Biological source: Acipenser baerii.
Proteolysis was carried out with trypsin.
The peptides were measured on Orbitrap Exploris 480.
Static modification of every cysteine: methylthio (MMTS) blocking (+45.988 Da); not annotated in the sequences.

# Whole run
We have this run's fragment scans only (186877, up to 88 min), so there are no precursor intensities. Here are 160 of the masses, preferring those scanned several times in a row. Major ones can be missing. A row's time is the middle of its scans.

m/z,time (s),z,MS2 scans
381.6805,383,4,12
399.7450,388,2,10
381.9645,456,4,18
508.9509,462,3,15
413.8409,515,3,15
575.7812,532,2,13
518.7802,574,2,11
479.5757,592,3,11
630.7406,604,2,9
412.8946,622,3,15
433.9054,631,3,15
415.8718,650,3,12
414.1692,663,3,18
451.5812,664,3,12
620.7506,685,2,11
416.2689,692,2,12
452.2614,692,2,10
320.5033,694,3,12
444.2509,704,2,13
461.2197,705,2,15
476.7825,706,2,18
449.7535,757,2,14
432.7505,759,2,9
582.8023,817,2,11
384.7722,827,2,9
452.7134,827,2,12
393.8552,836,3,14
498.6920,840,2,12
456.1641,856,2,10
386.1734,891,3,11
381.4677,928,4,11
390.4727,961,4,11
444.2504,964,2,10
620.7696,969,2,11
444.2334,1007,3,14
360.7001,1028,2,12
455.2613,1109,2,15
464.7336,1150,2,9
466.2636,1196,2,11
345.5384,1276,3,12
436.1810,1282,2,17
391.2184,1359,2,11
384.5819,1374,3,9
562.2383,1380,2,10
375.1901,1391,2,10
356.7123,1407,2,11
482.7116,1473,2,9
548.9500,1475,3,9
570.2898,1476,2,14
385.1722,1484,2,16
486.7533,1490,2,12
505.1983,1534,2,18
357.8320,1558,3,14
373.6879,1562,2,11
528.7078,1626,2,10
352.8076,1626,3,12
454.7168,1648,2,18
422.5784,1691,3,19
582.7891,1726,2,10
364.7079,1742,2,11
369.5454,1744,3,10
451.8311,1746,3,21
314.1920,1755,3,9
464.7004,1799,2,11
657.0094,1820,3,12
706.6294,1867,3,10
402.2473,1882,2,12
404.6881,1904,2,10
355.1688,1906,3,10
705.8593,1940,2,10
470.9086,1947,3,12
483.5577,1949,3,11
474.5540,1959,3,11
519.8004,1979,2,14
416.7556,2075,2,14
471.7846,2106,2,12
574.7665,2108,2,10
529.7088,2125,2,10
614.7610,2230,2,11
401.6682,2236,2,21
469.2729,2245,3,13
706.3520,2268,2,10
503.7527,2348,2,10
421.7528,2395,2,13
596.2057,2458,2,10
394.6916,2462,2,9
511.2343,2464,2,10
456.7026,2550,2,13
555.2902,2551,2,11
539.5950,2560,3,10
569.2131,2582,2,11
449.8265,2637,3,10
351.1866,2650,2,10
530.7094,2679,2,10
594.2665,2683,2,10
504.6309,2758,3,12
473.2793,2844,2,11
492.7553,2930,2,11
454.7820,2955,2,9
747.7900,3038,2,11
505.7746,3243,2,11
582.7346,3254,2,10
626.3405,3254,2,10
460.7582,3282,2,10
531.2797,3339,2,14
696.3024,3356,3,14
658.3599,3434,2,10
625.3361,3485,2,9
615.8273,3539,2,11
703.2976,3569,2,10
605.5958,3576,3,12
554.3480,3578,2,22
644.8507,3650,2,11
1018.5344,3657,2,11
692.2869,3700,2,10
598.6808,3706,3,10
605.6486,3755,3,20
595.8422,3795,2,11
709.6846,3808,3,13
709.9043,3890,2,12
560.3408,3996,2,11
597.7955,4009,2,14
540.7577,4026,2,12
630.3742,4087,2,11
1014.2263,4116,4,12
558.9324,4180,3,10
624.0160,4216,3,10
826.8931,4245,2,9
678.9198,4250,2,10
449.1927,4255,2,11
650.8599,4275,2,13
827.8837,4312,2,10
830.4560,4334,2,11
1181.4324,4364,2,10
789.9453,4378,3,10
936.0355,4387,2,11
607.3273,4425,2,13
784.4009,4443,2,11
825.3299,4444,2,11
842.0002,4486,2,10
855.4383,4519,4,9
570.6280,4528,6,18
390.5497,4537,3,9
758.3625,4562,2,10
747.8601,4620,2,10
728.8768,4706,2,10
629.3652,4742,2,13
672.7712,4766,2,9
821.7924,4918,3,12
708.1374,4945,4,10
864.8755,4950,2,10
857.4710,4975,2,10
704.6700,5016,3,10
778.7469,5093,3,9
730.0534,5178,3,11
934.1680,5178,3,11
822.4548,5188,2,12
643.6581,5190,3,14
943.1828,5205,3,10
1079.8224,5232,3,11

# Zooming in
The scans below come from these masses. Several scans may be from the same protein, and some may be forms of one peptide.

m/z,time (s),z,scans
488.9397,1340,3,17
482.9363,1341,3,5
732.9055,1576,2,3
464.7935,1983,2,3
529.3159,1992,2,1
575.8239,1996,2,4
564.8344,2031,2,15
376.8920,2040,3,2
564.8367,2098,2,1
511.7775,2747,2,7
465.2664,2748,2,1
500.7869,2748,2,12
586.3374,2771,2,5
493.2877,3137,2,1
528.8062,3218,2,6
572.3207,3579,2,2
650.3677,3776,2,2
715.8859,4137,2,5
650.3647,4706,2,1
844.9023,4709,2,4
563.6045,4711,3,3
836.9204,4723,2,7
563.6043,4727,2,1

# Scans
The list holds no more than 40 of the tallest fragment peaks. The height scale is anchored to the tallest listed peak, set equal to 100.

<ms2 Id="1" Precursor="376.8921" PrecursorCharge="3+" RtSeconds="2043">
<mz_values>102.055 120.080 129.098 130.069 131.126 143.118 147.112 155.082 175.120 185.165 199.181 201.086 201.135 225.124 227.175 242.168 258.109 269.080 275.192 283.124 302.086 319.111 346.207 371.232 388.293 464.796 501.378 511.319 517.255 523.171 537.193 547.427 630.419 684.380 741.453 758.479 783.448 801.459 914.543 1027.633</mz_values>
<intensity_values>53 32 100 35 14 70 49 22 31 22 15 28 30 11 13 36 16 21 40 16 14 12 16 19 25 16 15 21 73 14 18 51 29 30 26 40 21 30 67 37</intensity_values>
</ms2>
Putative peptide: AEGLQEILKK
Reliability: 99%
Protein: Vitellogenin (EOD39_12989, A0A662YPP2, Acipenser ruthenus)
Ion assignments:
imm. E: 102.055
y1+: 147.112
y6+: 758.479
y5+: 630.419
b2+: 201.086
y6-NH3+: 741.453
y3+: 388.293
y6-NH3++: 371.232
y8++: 464.796
b3+: 258.109
y4+: 501.378

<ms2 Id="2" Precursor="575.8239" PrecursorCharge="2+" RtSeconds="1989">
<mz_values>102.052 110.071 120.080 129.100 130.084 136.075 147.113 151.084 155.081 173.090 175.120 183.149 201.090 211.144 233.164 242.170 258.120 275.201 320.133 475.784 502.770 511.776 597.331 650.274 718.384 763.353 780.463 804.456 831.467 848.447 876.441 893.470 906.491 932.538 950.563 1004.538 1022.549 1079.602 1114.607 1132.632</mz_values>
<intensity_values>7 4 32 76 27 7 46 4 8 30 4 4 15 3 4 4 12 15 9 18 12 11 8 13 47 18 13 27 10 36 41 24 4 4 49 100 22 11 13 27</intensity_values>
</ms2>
Compared with scan 1, this peptide measures about 21.98 Da heavier. The peaks in common include scan 1's b2+ and y1+. Moved by the same mass, divided by the ion's charge: scan 1's y6+ to 780.463, y8++ to 475.784.
Putative peptide: AEGLQEILKK and a sodium ion in place of a proton (+21.982 Da), position not fixed by the fragments
Reliability: 90%
Protein: Vitellogenin (EOD39_12989, A0A662YPP2, Acipenser ruthenus)
Ion assignments:
b9+: 1004.538
y8+: 950.563
y1+: 147.113
b8+: 876.441
a8+: 848.447
a2+: 173.090
y1-NH3+: 130.084
y8++: 475.784
b7+: 763.353
b2+: 201.090
b6+: 650.274
y6+: 780.463
b9++: 502.770
y9+: 1079.602

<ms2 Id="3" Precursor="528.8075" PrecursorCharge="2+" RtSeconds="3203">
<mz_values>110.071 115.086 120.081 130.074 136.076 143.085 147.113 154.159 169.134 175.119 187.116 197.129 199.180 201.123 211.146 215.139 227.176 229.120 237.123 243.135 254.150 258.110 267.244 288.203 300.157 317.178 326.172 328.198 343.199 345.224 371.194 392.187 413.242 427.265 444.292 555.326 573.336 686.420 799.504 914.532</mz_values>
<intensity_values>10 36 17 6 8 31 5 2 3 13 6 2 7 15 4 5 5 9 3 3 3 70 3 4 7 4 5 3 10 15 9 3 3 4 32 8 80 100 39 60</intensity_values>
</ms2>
Putative peptide: AADLLEVGLR
Reliability: 99%
Protein: Vitellogenin (EOD39_12989, A0A662YPP2, Acipenser ruthenus)
Ion assignments:
y6+: 686.420
y5+: 573.336
b3+: 258.110
y8+: 914.532
y7+: 799.504
a2+: 115.086
y4+: 444.292
DL-CO internal: 201.123
y3+: 345.224
y1+: 175.119
a4+: 343.199
DL internal: 229.120
b4+: 371.194
y5-H2O+: 555.326
LL-CO internal: 199.180
ADL internal: 300.157
LE-CO internal: 215.139
LL internal: 227.176
y4-NH3+: 427.265
y2+: 288.203
y3-NH3+: 328.198
LE internal: 243.135
ADLL internal: 413.242

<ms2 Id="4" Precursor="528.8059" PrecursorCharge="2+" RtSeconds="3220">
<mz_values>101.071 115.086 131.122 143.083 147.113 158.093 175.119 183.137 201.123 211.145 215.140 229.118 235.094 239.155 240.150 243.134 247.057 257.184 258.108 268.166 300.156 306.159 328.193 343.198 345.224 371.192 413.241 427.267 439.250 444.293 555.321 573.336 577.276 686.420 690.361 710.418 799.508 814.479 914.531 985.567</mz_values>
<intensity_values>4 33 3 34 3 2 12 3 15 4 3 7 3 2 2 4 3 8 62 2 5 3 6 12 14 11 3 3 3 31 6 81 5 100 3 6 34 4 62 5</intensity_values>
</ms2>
Same precursor as scan 3 and at about the same time. The peaks in common include that scan's b4+, y1+, y3+, y4+, y5+, y6+, y7+ and y8+.
Putative peptide: AADLLEVGLR
Reliability: 99%
Protein: Vitellogenin (EOD39_12989, A0A662YPP2, Acipenser ruthenus)
Ion assignments:
y6+: 686.420
y5+: 573.336
y8+: 914.531
b3+: 258.108
y7+: 799.508
b2+: 143.083
a2+: 115.086
y4+: 444.293
DL-CO internal: 201.123
y3+: 345.224
y1+: 175.119
a4+: 343.198
b4+: 371.192
DL internal: 229.118
y5-H2O+: 555.321
y9+: 985.567
ADL internal: 300.156
LE internal: 243.134
LE-CO internal: 215.140
ADLL internal: 413.241
y4-NH3+: 427.267
y1-NH3+: 158.093

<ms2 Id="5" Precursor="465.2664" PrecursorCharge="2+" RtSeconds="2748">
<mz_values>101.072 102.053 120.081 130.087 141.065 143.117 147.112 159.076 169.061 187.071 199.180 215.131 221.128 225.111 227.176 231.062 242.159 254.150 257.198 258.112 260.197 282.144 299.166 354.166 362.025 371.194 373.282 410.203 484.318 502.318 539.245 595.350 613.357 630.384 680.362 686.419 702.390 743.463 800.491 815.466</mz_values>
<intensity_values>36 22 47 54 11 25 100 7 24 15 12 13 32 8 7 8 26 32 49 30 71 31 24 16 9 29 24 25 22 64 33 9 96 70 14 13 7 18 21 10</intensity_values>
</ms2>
Putative peptide: EGLQEILK
Reliability: 99%
Protein: Vitellogenin (EOD39_12989, A0A662YPP2, Acipenser ruthenus)
Ion assignments:
y1+: 147.112
y5-NH3+: 613.357
y2+: 260.197
y5+: 630.384
y4+: 502.318
y1-NH3+: 130.087
imm. Q: 101.072
b5-H2O+: 539.245
b3-H2O+: 282.144
LQE internal: 371.194
b4-H2O+: 410.203
y3+: 373.282
b2-H2O+: 169.061
y4-H2O+: 484.318
y7+: 800.491
y6+: 743.463
b2+: 187.071
IL-CO internal: 199.180
IL internal: 227.176
a2+: 159.076

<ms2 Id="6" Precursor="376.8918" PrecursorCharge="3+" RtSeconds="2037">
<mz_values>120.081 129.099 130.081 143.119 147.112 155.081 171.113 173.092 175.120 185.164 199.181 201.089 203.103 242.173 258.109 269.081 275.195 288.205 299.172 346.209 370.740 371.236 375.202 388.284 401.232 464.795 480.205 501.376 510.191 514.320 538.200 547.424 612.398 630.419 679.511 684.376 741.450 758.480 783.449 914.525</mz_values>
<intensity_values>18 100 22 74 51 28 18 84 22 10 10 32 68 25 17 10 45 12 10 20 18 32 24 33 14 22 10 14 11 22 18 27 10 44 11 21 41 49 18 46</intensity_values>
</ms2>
Same precursor as scan 1 and at about the same time. The peaks in common include scan 1's b2+, b3+, y1+, y3+, y4+, y5+, y6+ and y8++.
Putative peptide: AEGLQEILKK
Reliability: 99%
Protein: Vitellogenin (EOD39_12989, A0A662YPP2, Acipenser ruthenus)
Ion assignments:
a2+: 173.092
y1+: 147.112
y6+: 758.480
y5+: 630.419
y6-NH3+: 741.450
y3+: 388.284
b2+: 201.089
y6-NH3++: 371.236
y8++: 464.795
y6-H2O++: 370.740
b3+: 258.109
y4+: 501.376
y5-H2O+: 612.398
GLQ internal: 299.172

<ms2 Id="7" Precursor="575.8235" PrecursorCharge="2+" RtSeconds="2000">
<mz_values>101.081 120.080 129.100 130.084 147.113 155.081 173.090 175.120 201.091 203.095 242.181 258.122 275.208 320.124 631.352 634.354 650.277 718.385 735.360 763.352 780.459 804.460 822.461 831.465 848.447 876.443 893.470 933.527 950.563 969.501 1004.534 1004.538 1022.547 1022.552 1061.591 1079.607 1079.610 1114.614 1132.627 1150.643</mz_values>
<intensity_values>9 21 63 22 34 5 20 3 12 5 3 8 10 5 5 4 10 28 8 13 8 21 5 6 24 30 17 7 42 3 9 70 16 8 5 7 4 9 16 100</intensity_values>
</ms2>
Same precursor as scan 2 and at about the same time. Recurring here: scan 2's b6+, b7+, b8+, b9+, y1+, y6+, y8+ and y9+.
Putative peptide: AEGLQEILKK and a sodium ion in place of a proton (+21.982 Da), position not fixed by the fragments
Reliability: 90%
Protein: Vitellogenin (EOD39_12989, A0A662YPP2, Acipenser ruthenus)
Ion assignments:
precursor+: 1150.643
b9+: 1004.538
y8+: 950.563
y1+: 147.113
b8+: 876.443
a8+: 848.447
y1-NH3+: 130.084
a2+: 173.090
b7+: 763.352
b6+: 650.277
y2+: 275.208
y6+: 780.459
a7+: 735.360
y9+: 1079.607
y9-H2O+: 1061.591

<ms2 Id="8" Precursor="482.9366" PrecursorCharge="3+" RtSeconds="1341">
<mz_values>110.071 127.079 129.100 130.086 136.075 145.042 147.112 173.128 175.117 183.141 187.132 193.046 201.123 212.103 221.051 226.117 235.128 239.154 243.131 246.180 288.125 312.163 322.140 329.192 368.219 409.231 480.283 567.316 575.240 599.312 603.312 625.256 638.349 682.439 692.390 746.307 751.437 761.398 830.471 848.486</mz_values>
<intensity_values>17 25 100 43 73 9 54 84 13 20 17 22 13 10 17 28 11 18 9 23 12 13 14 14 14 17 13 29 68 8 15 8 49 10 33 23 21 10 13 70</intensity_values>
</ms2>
Putative peptide: SLS[Dehydrated]SNKPLASAYVK
Reliability: 40%
Not ruled out: SLSS[Dehydrated]NKPLASAYVK [40%]
Protein: Vitellogenin (EOD39_12989, A0A662YPP2, Acipenser ruthenus)
Ion assignments for the leading candidate:
a2+: 173.128
imm. Y: 136.075
y8+: 848.486
y1+: 147.112
y6+: 638.349
y1-NH3+: 130.086
y5+: 567.316
y2+: 246.180
y7+: 751.437
PLASAY internal: 603.312
SAY internal: 322.140
y8-H2O+: 830.471
b2+: 201.123
y4+: 480.283
b6+: 599.312

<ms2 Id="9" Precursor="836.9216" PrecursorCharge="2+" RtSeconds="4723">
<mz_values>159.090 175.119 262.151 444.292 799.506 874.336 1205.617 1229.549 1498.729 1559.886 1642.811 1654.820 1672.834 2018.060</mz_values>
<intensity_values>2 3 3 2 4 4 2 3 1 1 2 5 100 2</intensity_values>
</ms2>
Putative peptide: GYMVGSAADLLEVGLR with a sodium ion in place of a proton (+21.982 Da); the site is not settled
Reliability: 40%
Protein: Vitellogenin (EOD39_12989, A0A662YPP2, Acipenser ruthenus), if the peptide is right
Ion assignments:
precursor+: 1672.834
b9+: 874.336
y7+: 799.506
y1+: 175.119
b12+: 1229.549
y4+: 444.292
y12-NH3+: 1205.617
b15+: 1498.729

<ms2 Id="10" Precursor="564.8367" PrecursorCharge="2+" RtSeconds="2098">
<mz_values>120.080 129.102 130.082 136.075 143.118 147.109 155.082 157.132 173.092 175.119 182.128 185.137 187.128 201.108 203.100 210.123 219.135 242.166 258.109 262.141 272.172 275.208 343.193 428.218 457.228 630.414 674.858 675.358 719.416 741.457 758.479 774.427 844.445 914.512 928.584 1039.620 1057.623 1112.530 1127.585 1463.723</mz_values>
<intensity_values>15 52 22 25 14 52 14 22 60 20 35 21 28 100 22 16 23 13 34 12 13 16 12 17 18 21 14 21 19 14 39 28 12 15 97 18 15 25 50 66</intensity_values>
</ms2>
The same neutral mass as scan 1, in a different charge state. Shared peaks include scan 1's b3+, y5+ and y6+.
Putative peptide: AEGLQEILKK
Reliability: 99%
Protein: Vitellogenin (EOD39_12989, A0A662YPP2, Acipenser ruthenus)
Ion assignments:
y8+: 928.584
a2+: 173.092
y1-H2O+: 129.102
y6+: 758.479
b3+: 258.109
y5+: 630.414
y9-H2O+: 1039.620
EGLQ internal: 428.218
y2+: 275.208
y9+: 1057.623
y6-NH3+: 741.457

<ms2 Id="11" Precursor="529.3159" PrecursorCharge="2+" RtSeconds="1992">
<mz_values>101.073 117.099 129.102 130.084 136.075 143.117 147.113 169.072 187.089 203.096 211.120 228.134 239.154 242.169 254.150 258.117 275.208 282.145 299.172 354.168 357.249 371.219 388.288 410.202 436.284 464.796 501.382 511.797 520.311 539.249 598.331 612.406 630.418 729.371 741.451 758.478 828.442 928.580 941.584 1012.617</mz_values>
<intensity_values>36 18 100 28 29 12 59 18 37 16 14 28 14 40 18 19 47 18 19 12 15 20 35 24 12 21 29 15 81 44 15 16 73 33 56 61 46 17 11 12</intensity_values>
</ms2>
Against scan 6, the neutral mass is about 71.04 Da lighter. Shared peaks include that scan's y1+, y3+, y5+, y6+ and y8++.
Putative peptide: EGLQEILKK
Reliability: 99%
Protein: Vitellogenin (EOD39_12989, A0A662YPP2, Acipenser ruthenus)
Ion assignments:
y1-H2O+: 129.102
precursor-H2O++: 520.311
y5+: 630.418
y6+: 758.478
y1+: 147.113
y6-NH3+: 741.451
y2+: 275.208
b5-H2O+: 539.249
y3+: 388.288
y1-NH3+: 130.084
b4-H2O+: 410.202
y8++: 464.796
GLQ internal: 299.172
b3-H2O+: 282.145
y8+: 928.580
y5-H2O+: 612.406
y7++: 436.284

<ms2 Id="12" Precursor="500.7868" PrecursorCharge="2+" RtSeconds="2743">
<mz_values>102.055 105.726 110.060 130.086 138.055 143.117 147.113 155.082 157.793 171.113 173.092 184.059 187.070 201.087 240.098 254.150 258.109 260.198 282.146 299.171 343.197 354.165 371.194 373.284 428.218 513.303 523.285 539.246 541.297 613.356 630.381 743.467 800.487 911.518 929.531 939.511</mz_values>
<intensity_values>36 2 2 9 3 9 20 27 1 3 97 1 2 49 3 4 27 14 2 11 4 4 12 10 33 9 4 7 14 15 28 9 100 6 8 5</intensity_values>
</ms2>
Against scan 5, the neutral mass is about 71.04 Da heavier. Recurring here: that scan's y1+, y2+, y3+, y5+, y6+ and y7+. Moved by the same mass: that scan's b2+ to 258.109 (b3+ here).
Putative peptide: AEGLQEILK
Reliability: 99%
Protein: Vitellogenin (EOD39_12989, A0A662YPP2, Acipenser ruthenus)
Ion assignments:
y7+: 800.487
a2+: 173.092
b2+: 201.087
imm. E: 102.055
EGLQ internal: 428.218
y5+: 630.381
b3+: 258.109
y1+: 147.113
y5-NH3+: 613.356
y2+: 260.198
b4+: 371.194
GLQ internal: 299.171
y3+: 373.284
y1-NH3+: 130.086
y6+: 743.467
GL-CO internal: 143.117
y8+: 929.531
y8-H2O+: 911.518
a4+: 343.197
b3-H2O+: 240.098
GL internal: 171.113
EG internal: 187.070

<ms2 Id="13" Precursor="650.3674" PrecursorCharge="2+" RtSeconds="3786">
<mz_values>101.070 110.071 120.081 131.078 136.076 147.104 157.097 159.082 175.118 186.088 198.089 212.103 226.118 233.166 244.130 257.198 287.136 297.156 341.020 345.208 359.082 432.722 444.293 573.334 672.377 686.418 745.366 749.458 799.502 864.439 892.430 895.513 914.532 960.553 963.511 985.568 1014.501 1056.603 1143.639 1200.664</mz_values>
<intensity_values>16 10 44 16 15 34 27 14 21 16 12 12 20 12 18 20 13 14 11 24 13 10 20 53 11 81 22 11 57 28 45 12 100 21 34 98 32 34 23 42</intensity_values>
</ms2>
Compared with scan 3, this peptide measures about 243.12 Da heavier. Recurring here: scan 3's y1+, y4+, y5+, y6+, y7+ and y8+.
Putative peptide: VGSAADLLEVGLR
Reliability: 99%
Protein: Vitellogenin (EOD39_12989, A0A662YPP2, Acipenser ruthenus)
Ion assignments:
y8+: 914.532
y9+: 985.568
y6+: 686.418
y7+: 799.502
y5+: 573.334
y12+: 1200.664
y10+: 1056.603
b2+: 157.097
y11+: 1143.639
y1+: 175.118
y4+: 444.293
b3-H2O+: 226.118
b3+: 244.130
b4-H2O+: 297.156
GSAA internal: 287.136

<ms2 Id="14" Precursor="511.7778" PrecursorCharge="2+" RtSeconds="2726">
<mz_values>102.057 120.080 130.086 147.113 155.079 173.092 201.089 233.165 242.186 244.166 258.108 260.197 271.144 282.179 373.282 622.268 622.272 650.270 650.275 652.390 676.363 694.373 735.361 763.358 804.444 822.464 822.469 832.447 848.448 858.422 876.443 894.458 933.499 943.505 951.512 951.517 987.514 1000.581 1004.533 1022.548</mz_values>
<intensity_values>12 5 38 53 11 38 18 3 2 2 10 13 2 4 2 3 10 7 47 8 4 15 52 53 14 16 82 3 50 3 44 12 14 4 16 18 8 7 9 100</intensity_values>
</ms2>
Compared with scan 12, the neutral mass is about 21.98 Da heavier. Recurring here: that scan's b2+, b3+, y1+, y2+ and y3+. Moved by the same mass: scan 12's y7+ to 822.469, y8+ to 951.512.
Putative peptide: AEGLQEILK with a sodium ion in place of a proton (+21.982 Da) (unlocalised)
Reliability: 90%
Protein: Vitellogenin (EOD39_12989, A0A662YPP2, Acipenser ruthenus)
Ion assignments:
precursor+: 1022.548
y7+: 822.469
y1+: 147.113
b7+: 763.358
a7+: 735.361
a8+: 848.448
b6+: 650.275
b8+: 876.443
y1-NH3+: 130.086
a2+: 173.092
b2+: 201.089
y8+: 951.512
y8-H2O+: 933.499
y2+: 260.197
b3+: 258.108
y3+: 373.282
y2-H2O+: 242.186

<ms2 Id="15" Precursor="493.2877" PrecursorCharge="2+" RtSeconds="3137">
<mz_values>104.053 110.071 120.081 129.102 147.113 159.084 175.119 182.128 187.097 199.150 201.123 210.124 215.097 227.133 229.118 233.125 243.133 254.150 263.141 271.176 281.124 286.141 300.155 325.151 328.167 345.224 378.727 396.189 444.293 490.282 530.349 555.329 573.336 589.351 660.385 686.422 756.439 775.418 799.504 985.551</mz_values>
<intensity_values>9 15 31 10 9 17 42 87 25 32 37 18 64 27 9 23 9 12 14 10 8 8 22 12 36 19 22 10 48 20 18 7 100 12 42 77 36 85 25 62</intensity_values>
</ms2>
Against scan 4, the neutral mass is about 71.04 Da lighter. Recurring here: that scan's y1+, y3+, y4+, y5+, y6+ and y7+. Moved by the same mass: scan 4's b4+ to 300.155 (b3+ here).
Putative peptide: ADLLEVGLR
Reliability: 99%
Protein: Vitellogenin (EOD39_12989, A0A662YPP2, Acipenser ruthenus)
Ion assignments:
y5+: 573.336
y6+: 686.422
y4+: 444.293
y1+: 175.119
y7+: 799.504
b3+: 300.155
y3+: 345.224
y2-NH3+: 271.176
EVG internal: 286.141
y5-H2O+: 555.329

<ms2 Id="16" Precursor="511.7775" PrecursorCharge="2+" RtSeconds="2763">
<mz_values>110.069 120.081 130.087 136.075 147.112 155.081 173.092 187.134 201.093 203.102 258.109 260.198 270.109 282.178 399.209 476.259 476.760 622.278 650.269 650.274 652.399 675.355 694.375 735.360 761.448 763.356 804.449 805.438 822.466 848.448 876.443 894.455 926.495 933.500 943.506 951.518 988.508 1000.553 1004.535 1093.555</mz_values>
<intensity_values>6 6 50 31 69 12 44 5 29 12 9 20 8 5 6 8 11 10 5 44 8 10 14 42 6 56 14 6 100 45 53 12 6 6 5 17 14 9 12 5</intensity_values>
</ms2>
The same precursor as scan 14. The peaks in common include that scan's b3+, b6+, b7+, b8+, y1+, y2+, y7+ and y8+.
Putative peptide: AEGLQEILK with a sodium ion in place of a proton (+21.982 Da) (unlocalised)
Reliability: 90%
Protein: Vitellogenin (EOD39_12989, A0A662YPP2, Acipenser ruthenus)
Ion assignments:
y7+: 822.466
y1+: 147.112
b7+: 763.356
b8+: 876.443
y1-NH3+: 130.087
a8+: 848.448
b6+: 650.274
a2+: 173.092
a7+: 735.360
y2+: 260.198
y8+: 951.518
y7-H2O+: 804.449
a6+: 622.278
b3+: 258.109
y8++: 476.259
y8-H2O+: 933.500
y7-NH3+: 805.438

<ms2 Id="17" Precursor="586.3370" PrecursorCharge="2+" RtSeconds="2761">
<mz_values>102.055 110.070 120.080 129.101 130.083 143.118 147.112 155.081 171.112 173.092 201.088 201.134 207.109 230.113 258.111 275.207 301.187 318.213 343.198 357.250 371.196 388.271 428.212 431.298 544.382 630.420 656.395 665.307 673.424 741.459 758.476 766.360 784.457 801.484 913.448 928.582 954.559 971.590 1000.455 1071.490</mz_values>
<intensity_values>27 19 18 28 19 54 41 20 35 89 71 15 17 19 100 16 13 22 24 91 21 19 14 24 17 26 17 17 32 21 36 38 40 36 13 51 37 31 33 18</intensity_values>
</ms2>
Relative to scan 10, the neutral mass is about 43.00 Da heavier. Shared peaks include scan 10's b3+. Shifted by that mass: scan 10's y2+ to 318.213, y5+ to 673.424, y6+ to 801.484, y8+ to 971.590.
Putative peptide: AEGLQEILK[Carbamyl]K
Reliability: 90%
Protein: Vitellogenin (EOD39_12989, A0A662YPP2, Acipenser ruthenus)
Ion assignments:
b3+: 258.111
a2+: 173.092
b2+: 201.088
GL-CO internal: 143.118
y1+: 147.112
y6-NH3+: 784.457
y8-NH3+: 954.559
y6+: 801.484
GL internal: 171.112
y5+: 673.424
y8+: 971.590
y1-H2O+: 129.101
imm. E: 102.055
y3+: 431.298
a4+: 343.198
y2+: 318.213
b4+: 371.196
a3+: 230.113
y4+: 544.382
y5-NH3+: 656.395
EGLQ internal: 428.212
y2-NH3+: 301.187

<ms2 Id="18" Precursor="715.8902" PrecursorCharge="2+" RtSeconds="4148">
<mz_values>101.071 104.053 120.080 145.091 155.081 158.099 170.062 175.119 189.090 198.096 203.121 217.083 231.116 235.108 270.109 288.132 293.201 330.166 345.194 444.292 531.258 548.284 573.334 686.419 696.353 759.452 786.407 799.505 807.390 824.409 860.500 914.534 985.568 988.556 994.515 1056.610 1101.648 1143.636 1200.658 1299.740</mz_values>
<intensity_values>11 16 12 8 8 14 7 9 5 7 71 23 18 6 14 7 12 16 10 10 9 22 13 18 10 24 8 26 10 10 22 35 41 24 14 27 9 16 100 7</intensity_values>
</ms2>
Relative to scan 13, the neutral mass is about 131.05 Da heavier. The peaks in common include scan 13's y5+, y6+, y7+, y8+, y9+, y10+, y11+ and y12+.
Putative peptide: MVGSAADLLEVGLR
Reliability: 99%
Protein: Vitellogenin (EOD39_12989, A0A662YPP2, Acipenser ruthenus)
Ion assignments:
y12+: 1200.658
a2+: 203.121
y9+: 985.568
y8+: 914.534
y10+: 1056.610
y7+: 799.505
y6+: 686.419
b2+: 231.116
imm. M: 104.053
y11+: 1143.636
y5+: 573.334
y4+: 444.292
y1+: 175.119

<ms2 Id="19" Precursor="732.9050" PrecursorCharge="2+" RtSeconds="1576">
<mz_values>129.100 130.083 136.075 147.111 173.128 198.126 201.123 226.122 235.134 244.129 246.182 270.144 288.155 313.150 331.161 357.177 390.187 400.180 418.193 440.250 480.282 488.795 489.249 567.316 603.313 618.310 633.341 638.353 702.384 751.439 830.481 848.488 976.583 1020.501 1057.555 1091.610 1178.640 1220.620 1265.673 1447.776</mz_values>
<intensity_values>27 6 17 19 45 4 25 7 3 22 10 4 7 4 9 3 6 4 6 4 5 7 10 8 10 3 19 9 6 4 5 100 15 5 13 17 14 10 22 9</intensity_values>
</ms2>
Putative peptide: SLSSNKPLASAYVK
Reliability: 99%
Protein: Vitellogenin (EOD39_12989, A0A662YPP2, Acipenser ruthenus)
Ion assignments:
y8+: 848.488
a2+: 173.128
b2+: 201.123
y1+: 147.111
imm. Y: 136.075
y9+: 976.583
y2+: 246.182
PLASAY internal: 603.313
y6+: 638.353
y5+: 567.316
b3+: 288.155
y9++: 488.795
y8-H2O+: 830.481
y4+: 480.282
b3-H2O+: 270.144
PLASA internal: 440.250
y7+: 751.439
b4-H2O+: 357.177

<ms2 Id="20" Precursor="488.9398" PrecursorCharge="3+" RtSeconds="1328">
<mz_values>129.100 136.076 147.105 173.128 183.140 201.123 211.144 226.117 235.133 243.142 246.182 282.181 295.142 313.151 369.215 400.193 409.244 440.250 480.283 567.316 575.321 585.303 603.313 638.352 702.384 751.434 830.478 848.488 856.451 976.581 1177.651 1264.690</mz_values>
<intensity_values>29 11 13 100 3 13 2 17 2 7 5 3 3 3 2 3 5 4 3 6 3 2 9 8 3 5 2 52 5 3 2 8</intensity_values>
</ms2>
Same neutral mass as scan 19, in a different charge state, but 4 min earlier. The peaks in common include scan 19's b2+, y2+, y4+, y5+, y6+, y7+, y8+ and y9+.
Putative peptide: SLSSNKPLASAYVK
Reliability: 99%
Protein: Vitellogenin (EOD39_12989, A0A662YPP2, Acipenser ruthenus)
Ion assignments:
a2+: 173.128
y8+: 848.488
b2+: 201.123
imm. Y: 136.076
PLASAY internal: 603.313
y12+: 1264.690
y6+: 638.352
y5+: 567.316
y7+: 751.434
y2+: 246.182
y3+: 409.244
PLASA internal: 440.250
y4+: 480.283
PLA internal: 282.181
y9+: 976.581
PL internal: 211.144
y8-H2O+: 830.478
PLAS internal: 369.215
y11+: 1177.651

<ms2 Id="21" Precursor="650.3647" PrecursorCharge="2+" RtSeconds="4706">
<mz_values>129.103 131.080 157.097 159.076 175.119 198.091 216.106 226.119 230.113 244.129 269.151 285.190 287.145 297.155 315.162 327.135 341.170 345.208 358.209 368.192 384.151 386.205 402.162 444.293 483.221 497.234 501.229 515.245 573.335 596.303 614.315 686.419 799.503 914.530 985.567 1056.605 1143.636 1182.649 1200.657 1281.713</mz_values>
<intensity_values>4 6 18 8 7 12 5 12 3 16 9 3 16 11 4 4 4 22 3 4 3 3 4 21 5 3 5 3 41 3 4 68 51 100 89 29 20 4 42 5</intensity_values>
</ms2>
The same precursor as scan 13, but 15 min later. Recurring here: scan 13's y5+, y6+, y7+, y8+, y9+, y10+, y11+ and y12+.
Putative peptide: VGSAADLLEVGLR
Reliability: 99%
Protein: Vitellogenin (EOD39_12989, A0A662YPP2, Acipenser ruthenus)
Ion assignments:
y8+: 914.530
y9+: 985.567
y6+: 686.419
y7+: 799.503
y12+: 1200.657
y5+: 573.335
y10+: 1056.605
y4+: 444.293
y11+: 1143.636
b2+: 157.097
b3+: 244.129
b3-H2O+: 226.119
b4-H2O+: 297.155
SA internal: 159.076
y1+: 175.119
SA-CO internal: 131.080
b6-H2O+: 483.221
b6+: 501.229
b4+: 315.162
b5-H2O+: 368.192
a2+: 129.103
b7+: 614.315
y12-H2O+: 1182.649
a5+: 358.209
b5+: 386.205
b7-H2O+: 596.303
SAA internal: 230.113

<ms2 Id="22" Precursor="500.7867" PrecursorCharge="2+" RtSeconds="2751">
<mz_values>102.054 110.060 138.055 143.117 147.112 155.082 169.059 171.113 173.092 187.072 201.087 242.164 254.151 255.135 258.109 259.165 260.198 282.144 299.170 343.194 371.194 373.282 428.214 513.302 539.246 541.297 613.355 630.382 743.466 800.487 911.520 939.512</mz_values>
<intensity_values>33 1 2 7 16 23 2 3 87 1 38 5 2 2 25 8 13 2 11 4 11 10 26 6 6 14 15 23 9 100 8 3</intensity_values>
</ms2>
Same precursor as scan 12 and at about the same time. The peaks in common include that scan's b3+, b4+, y1+, y2+, y3+, y5+, y6+ and y7+.
Putative peptide: AEGLQEILK
Reliability: 99%
Protein: Vitellogenin (EOD39_12989, A0A662YPP2, Acipenser ruthenus)
Ion assignments:
y7+: 800.487
a2+: 173.092
b2+: 201.087
imm. E: 102.054
EGLQ internal: 428.214
b3+: 258.109
y5+: 630.382
y1+: 147.112
y5-NH3+: 613.355
y2+: 260.198
b4+: 371.194
GLQ internal: 299.170
y3+: 373.282
y6+: 743.466
y8-H2O+: 911.520
GL-CO internal: 143.117
GL internal: 171.113
EG-H2O internal: 169.059
EG internal: 187.072

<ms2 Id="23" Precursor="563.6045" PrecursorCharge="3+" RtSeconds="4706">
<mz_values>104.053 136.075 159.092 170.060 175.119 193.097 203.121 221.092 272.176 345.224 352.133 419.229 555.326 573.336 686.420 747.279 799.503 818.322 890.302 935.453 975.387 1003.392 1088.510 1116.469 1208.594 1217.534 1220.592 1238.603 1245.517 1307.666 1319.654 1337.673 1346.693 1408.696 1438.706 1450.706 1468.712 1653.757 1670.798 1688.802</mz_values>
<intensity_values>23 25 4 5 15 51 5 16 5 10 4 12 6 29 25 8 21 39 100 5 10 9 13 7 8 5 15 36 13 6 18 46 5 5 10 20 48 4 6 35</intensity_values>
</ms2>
Compared with scan 18, this peptide measures about 258.03 Da heavier. The peaks in common include scan 18's y1+, y5+, y6+ and y7+.
Putative peptide: GYMVGSAADLLEVGLR, carrying a calcium ion in place of two protons (+37.947 Da) at an undetermined site
Reliability: 90%
Protein: Vitellogenin (EOD39_12989, A0A662YPP2, Acipenser ruthenus)
Ion assignments:
b9+: 890.302
a2+: 193.097
y14+: 1468.712
y13+: 1337.673
y12+: 1238.603
precursor+: 1688.802
y5+: 573.336
y6+: 686.420
imm. Y: 136.075
imm. M: 104.053
y7+: 799.503
y14-H2O+: 1450.706
y13-H2O+: 1319.654
b2+: 221.092
y12-H2O+: 1220.592
y1+: 175.119
b12+: 1245.517
a10+: 975.387
y3+: 345.224
b10+: 1003.392
b11+: 1116.469
y5-H2O+: 555.326
y8-NH3+: 935.453
b3+: 352.133

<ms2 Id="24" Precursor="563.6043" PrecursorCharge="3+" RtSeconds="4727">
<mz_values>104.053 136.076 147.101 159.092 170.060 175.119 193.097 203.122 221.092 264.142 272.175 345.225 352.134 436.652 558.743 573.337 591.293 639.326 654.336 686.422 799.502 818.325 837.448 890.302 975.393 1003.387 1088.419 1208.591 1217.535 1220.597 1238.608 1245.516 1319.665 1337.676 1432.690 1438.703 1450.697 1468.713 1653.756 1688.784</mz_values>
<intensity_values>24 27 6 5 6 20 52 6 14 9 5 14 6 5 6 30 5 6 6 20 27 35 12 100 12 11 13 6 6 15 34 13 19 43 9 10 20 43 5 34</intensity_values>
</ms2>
The same precursor as scan 23 and at about the same time. The peaks in common include scan 23's y1+, y3+, y5+, y6+, y7+, y12+, y13+ and y14+.
Putative peptide: GYMVGSAADLLEVGLR and a calcium ion in place of two protons (+37.947 Da), position not fixed by the fragments
Reliability: 90%
Protein: Vitellogenin (EOD39_12989, A0A662YPP2, Acipenser ruthenus)
Ion assignments:
b9+: 890.302
a2+: 193.097
y13+: 1337.676
y14+: 1468.713
y12+: 1238.608
y5+: 573.337
y7+: 799.502
imm. Y: 136.076
imm. M: 104.053
y6+: 686.422
y1+: 175.119
y14-H2O+: 1450.697
y13-H2O+: 1319.665
y12-H2O+: 1220.597
y3+: 345.225
b2+: 221.092
b12+: 1245.516
a10+: 975.393
b10+: 1003.387
b3+: 352.134
y11++: 591.293

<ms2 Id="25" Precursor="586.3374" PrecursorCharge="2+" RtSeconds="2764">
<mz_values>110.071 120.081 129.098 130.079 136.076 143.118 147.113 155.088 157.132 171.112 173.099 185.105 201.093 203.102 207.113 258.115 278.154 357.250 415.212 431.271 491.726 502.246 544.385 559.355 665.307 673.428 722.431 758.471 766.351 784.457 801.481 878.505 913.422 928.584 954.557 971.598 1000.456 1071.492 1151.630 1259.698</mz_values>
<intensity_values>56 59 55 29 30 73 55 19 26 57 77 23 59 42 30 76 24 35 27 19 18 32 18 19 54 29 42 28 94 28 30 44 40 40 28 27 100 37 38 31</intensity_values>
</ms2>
Putative peptide: AEGLQEILK[Carbamyl]K
Reliability: 40%
Protein: Vitellogenin (EOD39_12989, A0A662YPP2, Acipenser ruthenus), if the peptide is right
Ion assignments:
b3+: 258.115
y1+: 147.113
y6+: 801.481
y5+: 673.428
y6-NH3+: 784.457
y8-NH3+: 954.557
y8+: 971.598
y4+: 544.385

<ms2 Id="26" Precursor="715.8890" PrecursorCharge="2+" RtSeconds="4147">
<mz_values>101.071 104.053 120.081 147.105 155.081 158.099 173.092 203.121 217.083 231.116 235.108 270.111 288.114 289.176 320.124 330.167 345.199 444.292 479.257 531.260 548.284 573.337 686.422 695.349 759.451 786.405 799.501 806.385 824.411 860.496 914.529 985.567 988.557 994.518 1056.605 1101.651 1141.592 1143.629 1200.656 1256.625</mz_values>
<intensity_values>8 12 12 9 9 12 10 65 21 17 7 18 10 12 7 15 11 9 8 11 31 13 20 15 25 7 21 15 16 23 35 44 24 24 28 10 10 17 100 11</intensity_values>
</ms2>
The same precursor as scan 18 and at about the same time. Recurring here: that scan's y5+, y6+, y7+, y8+, y9+, y10+, y11+ and y12+.
Putative peptide: MVGSAADLLEVGLR
Reliability: 99%
Protein: Vitellogenin (EOD39_12989, A0A662YPP2, Acipenser ruthenus)
Ion assignments:
y12+: 1200.656
a2+: 203.121
y9+: 985.567
y8+: 914.529
y10+: 1056.605
y7+: 799.501
y6+: 686.422
b2+: 231.116
y11+: 1143.629
y5+: 573.337
imm. M: 104.053
y4+: 444.292

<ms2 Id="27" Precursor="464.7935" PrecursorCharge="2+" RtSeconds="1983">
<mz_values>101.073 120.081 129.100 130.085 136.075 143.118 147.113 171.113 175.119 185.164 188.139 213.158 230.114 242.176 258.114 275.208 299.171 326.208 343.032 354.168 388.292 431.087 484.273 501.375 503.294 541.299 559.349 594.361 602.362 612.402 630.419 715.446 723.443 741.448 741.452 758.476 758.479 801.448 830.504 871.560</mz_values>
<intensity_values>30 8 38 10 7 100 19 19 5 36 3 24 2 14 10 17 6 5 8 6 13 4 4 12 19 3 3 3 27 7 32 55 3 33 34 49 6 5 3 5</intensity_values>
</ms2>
Against scan 11, the neutral mass is about 129.04 Da lighter. Shared peaks include that scan's y1+, y2+, y3+, y5+ and y6+.
Putative peptide: GLQEILKK
Reliability: 99%
Protein: Vitellogenin (EOD39_12989, A0A662YPP2, Acipenser ruthenus)
Ion assignments:
a2+: 143.118
y6+: 758.476
y6-NH3+: 741.452
y5+: 630.419
y1+: 147.113
b2+: 171.113
y2+: 275.208
y3+: 388.292
y4+: 501.375
y1-NH3+: 130.085
y5-H2O+: 612.402
b3+: 299.171
y7+: 871.560
LQEI internal: 484.273
b5+: 541.299

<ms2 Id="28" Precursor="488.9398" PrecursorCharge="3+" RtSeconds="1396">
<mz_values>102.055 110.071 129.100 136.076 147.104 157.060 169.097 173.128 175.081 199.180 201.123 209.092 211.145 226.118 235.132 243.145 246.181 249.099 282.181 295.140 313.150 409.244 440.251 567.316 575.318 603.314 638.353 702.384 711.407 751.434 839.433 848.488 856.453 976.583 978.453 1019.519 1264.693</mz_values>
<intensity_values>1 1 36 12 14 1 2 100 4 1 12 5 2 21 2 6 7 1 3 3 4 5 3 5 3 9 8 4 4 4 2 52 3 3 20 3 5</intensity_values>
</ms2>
Same precursor as scan 20. Recurring here: that scan's y2+, y3+, y5+, y6+, y7+, y8+, y9+ and y12+.
Putative peptide: SLSSNKPLASAYVK
Reliability: 99%
Protein: Vitellogenin (EOD39_12989, A0A662YPP2, Acipenser ruthenus)
Ion assignments:
a2+: 173.128
y8+: 848.488
imm. Y: 136.076
b2+: 201.123
PLASAY internal: 603.314
y6+: 638.353
y2+: 246.181
NK internal: 243.145
y5+: 567.316
y12+: 1264.693
y3+: 409.244
y7+: 751.434
PLASA internal: 440.251
PLA internal: 282.181
y9+: 976.583
PL internal: 211.145

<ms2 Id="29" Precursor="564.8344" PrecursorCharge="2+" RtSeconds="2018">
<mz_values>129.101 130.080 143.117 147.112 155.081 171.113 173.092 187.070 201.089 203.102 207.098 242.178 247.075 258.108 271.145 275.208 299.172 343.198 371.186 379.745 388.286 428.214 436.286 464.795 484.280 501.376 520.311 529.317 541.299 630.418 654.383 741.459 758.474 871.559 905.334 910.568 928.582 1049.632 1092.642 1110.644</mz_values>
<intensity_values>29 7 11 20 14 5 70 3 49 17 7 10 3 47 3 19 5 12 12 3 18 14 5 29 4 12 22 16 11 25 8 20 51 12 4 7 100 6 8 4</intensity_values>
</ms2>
Same neutral mass as scan 1, at another charge and at about the same time. The peaks in common include scan 1's b2+, b3+, y1+, y3+, y4+, y5+, y6+ and y8++.
Putative peptide: AEGLQEILKK
Reliability: 99%
Protein: Vitellogenin (EOD39_12989, A0A662YPP2, Acipenser ruthenus)
Ion assignments:
y8+: 928.582
a2+: 173.092
y6+: 758.474
b2+: 201.089
b3+: 258.108
y8++: 464.795
y1-H2O+: 129.101
y5+: 630.418
y9-H2O++: 520.311
y6-NH3+: 741.459
y1+: 147.112
y2+: 275.208
y3+: 388.286
y9++: 529.317
EGLQ internal: 428.214
y7+: 871.559
a4+: 343.198
y4+: 501.376
b4+: 371.186
GL-CO internal: 143.117
y8-H2O+: 910.568
GLQ internal: 299.172
y7++: 436.286
GL internal: 171.113
LQEI internal: 484.280
y6++: 379.745
EG internal: 187.070

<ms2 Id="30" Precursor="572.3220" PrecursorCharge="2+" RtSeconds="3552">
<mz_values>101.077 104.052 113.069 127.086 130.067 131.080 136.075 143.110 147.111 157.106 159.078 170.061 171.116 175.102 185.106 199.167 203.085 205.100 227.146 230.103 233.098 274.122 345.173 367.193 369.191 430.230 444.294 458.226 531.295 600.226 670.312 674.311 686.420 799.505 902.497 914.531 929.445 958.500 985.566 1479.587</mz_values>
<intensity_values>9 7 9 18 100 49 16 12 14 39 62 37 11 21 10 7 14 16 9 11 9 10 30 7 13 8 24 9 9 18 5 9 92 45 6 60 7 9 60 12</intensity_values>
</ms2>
Against scan 3, this peptide measures about 87.03 Da heavier. The peaks in common include that scan's y4+, y6+, y7+ and y8+. Shifted by that mass: that scan's b4+ to 458.226 (b5+ here).
Putative peptide: SAADLLEVGLR
Reliability: 99%
Protein: Vitellogenin (EOD39_12989, A0A662YPP2, Acipenser ruthenus)
Ion assignments:
y6+: 686.420
b2+: 159.078
y9+: 985.566
y8+: 914.531
a2+: 131.080
y7+: 799.505
y4+: 444.294
b5+: 458.226
a5+: 430.230

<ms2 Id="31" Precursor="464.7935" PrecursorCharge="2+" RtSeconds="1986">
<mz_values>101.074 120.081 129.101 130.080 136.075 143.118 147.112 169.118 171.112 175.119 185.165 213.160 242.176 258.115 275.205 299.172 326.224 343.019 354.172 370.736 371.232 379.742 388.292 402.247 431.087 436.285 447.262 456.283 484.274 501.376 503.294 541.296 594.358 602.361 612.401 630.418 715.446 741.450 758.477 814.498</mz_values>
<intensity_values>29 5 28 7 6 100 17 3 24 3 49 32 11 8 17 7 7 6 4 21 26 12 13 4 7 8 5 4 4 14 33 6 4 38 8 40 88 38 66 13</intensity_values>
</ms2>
Same precursor as scan 27 and at about the same time. Shared peaks include that scan's b3+, b5+, y1+, y2+, y3+, y4+, y5+ and y6+.
Putative peptide: GLQEILKK
Reliability: 99%
Protein: Vitellogenin (EOD39_12989, A0A662YPP2, Acipenser ruthenus)
Ion assignments:
a2+: 143.118
y6+: 758.477
y5+: 630.418
y6-NH3+: 741.450
y1-H2O+: 129.101
y6-NH3++: 371.232
b2+: 171.112
y6-H2O++: 370.736
y1+: 147.112
y2+: 275.205
y4+: 501.376
y3+: 388.292
y6++: 379.742
y5-H2O+: 612.401
y7++: 436.285
b3+: 299.172
b5+: 541.296
precursor-NH3++: 456.283
LQEI internal: 484.274

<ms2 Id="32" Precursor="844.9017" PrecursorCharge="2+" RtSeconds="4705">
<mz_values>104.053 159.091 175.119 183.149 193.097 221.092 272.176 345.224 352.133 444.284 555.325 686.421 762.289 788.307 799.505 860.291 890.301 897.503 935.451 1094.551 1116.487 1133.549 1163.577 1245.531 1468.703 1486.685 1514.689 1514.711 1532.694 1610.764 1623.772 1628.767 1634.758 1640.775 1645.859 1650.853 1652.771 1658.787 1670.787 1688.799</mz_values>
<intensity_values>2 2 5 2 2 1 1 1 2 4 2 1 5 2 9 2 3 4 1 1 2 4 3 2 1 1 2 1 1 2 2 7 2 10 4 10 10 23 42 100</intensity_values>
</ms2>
The same neutral mass as scan 24, in a different charge state and at about the same time. Recurring here: scan 24's b2+, b3+, b9+, y1+, y3+, y6+, y7+ and y14+.
Putative peptide: GYMVGSAADLLEVGLR + a calcium ion in place of two protons (+37.947 Da) (site open)
Reliability: 75%
Protein: Vitellogenin (EOD39_12989, A0A662YPP2, Acipenser ruthenus), if the peptide is right
Ion assignments:
precursor+: 1688.799
y7+: 799.505
y1+: 175.119
b9+: 890.301
y11-H2O+: 1163.577
y5-H2O+: 555.325
b3+: 352.133
a2+: 193.097
imm. M: 104.053
b15+: 1514.689
a15+: 1486.685
b2+: 221.092
y6+: 686.421
y3+: 345.224
y10+: 1094.551
y8-NH3+: 935.451
y14+: 1468.703

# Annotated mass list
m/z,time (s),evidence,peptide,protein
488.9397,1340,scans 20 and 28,SLSSNKPLASAYVK,Vitellogenin (A0A662YPP2)
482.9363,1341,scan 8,SLS[Dehydrated]SNKPLASAYVK (site uncertain),Vitellogenin (A0A662YPP2)
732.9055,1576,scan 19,SLSSNKPLASAYVK,Vitellogenin (A0A662YPP2)
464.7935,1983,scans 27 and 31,GLQEILKK,Vitellogenin (A0A662YPP2)
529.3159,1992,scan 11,EGLQEILKK,Vitellogenin (A0A662YPP2)
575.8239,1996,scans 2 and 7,AEGLQEILKK + a sodium ion in place of a proton (+21.982 Da) (site open),Vitellogenin (A0A662YPP2)
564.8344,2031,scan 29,AEGLQEILKK,Vitellogenin (A0A662YPP2)
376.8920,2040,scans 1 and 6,AEGLQEILKK,Vitellogenin (A0A662YPP2)
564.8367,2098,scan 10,AEGLQEILKK,Vitellogenin (A0A662YPP2)
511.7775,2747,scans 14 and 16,"AEGLQEILK, carrying a sodium ion in place of a proton (+21.982 Da) at an undetermined site",Vitellogenin (A0A662YPP2)
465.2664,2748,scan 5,EGLQEILK,Vitellogenin (A0A662YPP2)
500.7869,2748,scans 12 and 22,AEGLQEILK,Vitellogenin (A0A662YPP2)
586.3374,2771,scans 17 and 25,AEGLQEILK[Carbamyl]K,Vitellogenin (A0A662YPP2)
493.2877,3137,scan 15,ADLLEVGLR,Vitellogenin (A0A662YPP2)
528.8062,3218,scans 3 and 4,AADLLEVGLR,Vitellogenin (A0A662YPP2)
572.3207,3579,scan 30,SAADLLEVGLR,Vitellogenin (A0A662YPP2)
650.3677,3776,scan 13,VGSAADLLEVGLR,Vitellogenin (A0A662YPP2)
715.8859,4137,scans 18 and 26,MVGSAADLLEVGLR,Vitellogenin (A0A662YPP2)
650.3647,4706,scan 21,VGSAADLLEVGLR,Vitellogenin (A0A662YPP2)
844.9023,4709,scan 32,"GYMVGSAADLLEVGLR, carrying a calcium ion in place of two protons (+37.947 Da) at an undetermined site (uncertain)","Vitellogenin (A0A662YPP2), if the peptide is right"
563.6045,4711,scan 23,"GYMVGSAADLLEVGLR, carrying a calcium ion in place of two protons (+37.947 Da) at an undetermined site",Vitellogenin (A0A662YPP2)
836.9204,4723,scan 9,GYMVGSAADLLEVGLR with a sodium ion in place of a proton (+21.982 Da); the site is not settled (only a guess),"Vitellogenin (A0A662YPP2), if the peptide is right"
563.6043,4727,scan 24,"GYMVGSAADLLEVGLR plus a calcium ion in place of two protons (+37.947 Da), site not determined",Vitellogenin (A0A662YPP2)

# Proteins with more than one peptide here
- Scans 1, 2, 3, 4, 5, 6, 7, 8, 10, 11, 12, 13, 14, 15, 16, 17, 18, 19, 20, 21, 22, 23, 24, 26, 27, 28, 29, 30 and 31: 12 peptides of Vitellogenin (EOD39_12989, A0A662YPP2, Acipenser ruthenus). These scans cover residues 664-689 and 715-728 of its 1635 residues. Scans 9, 25 and 32 may belong here too.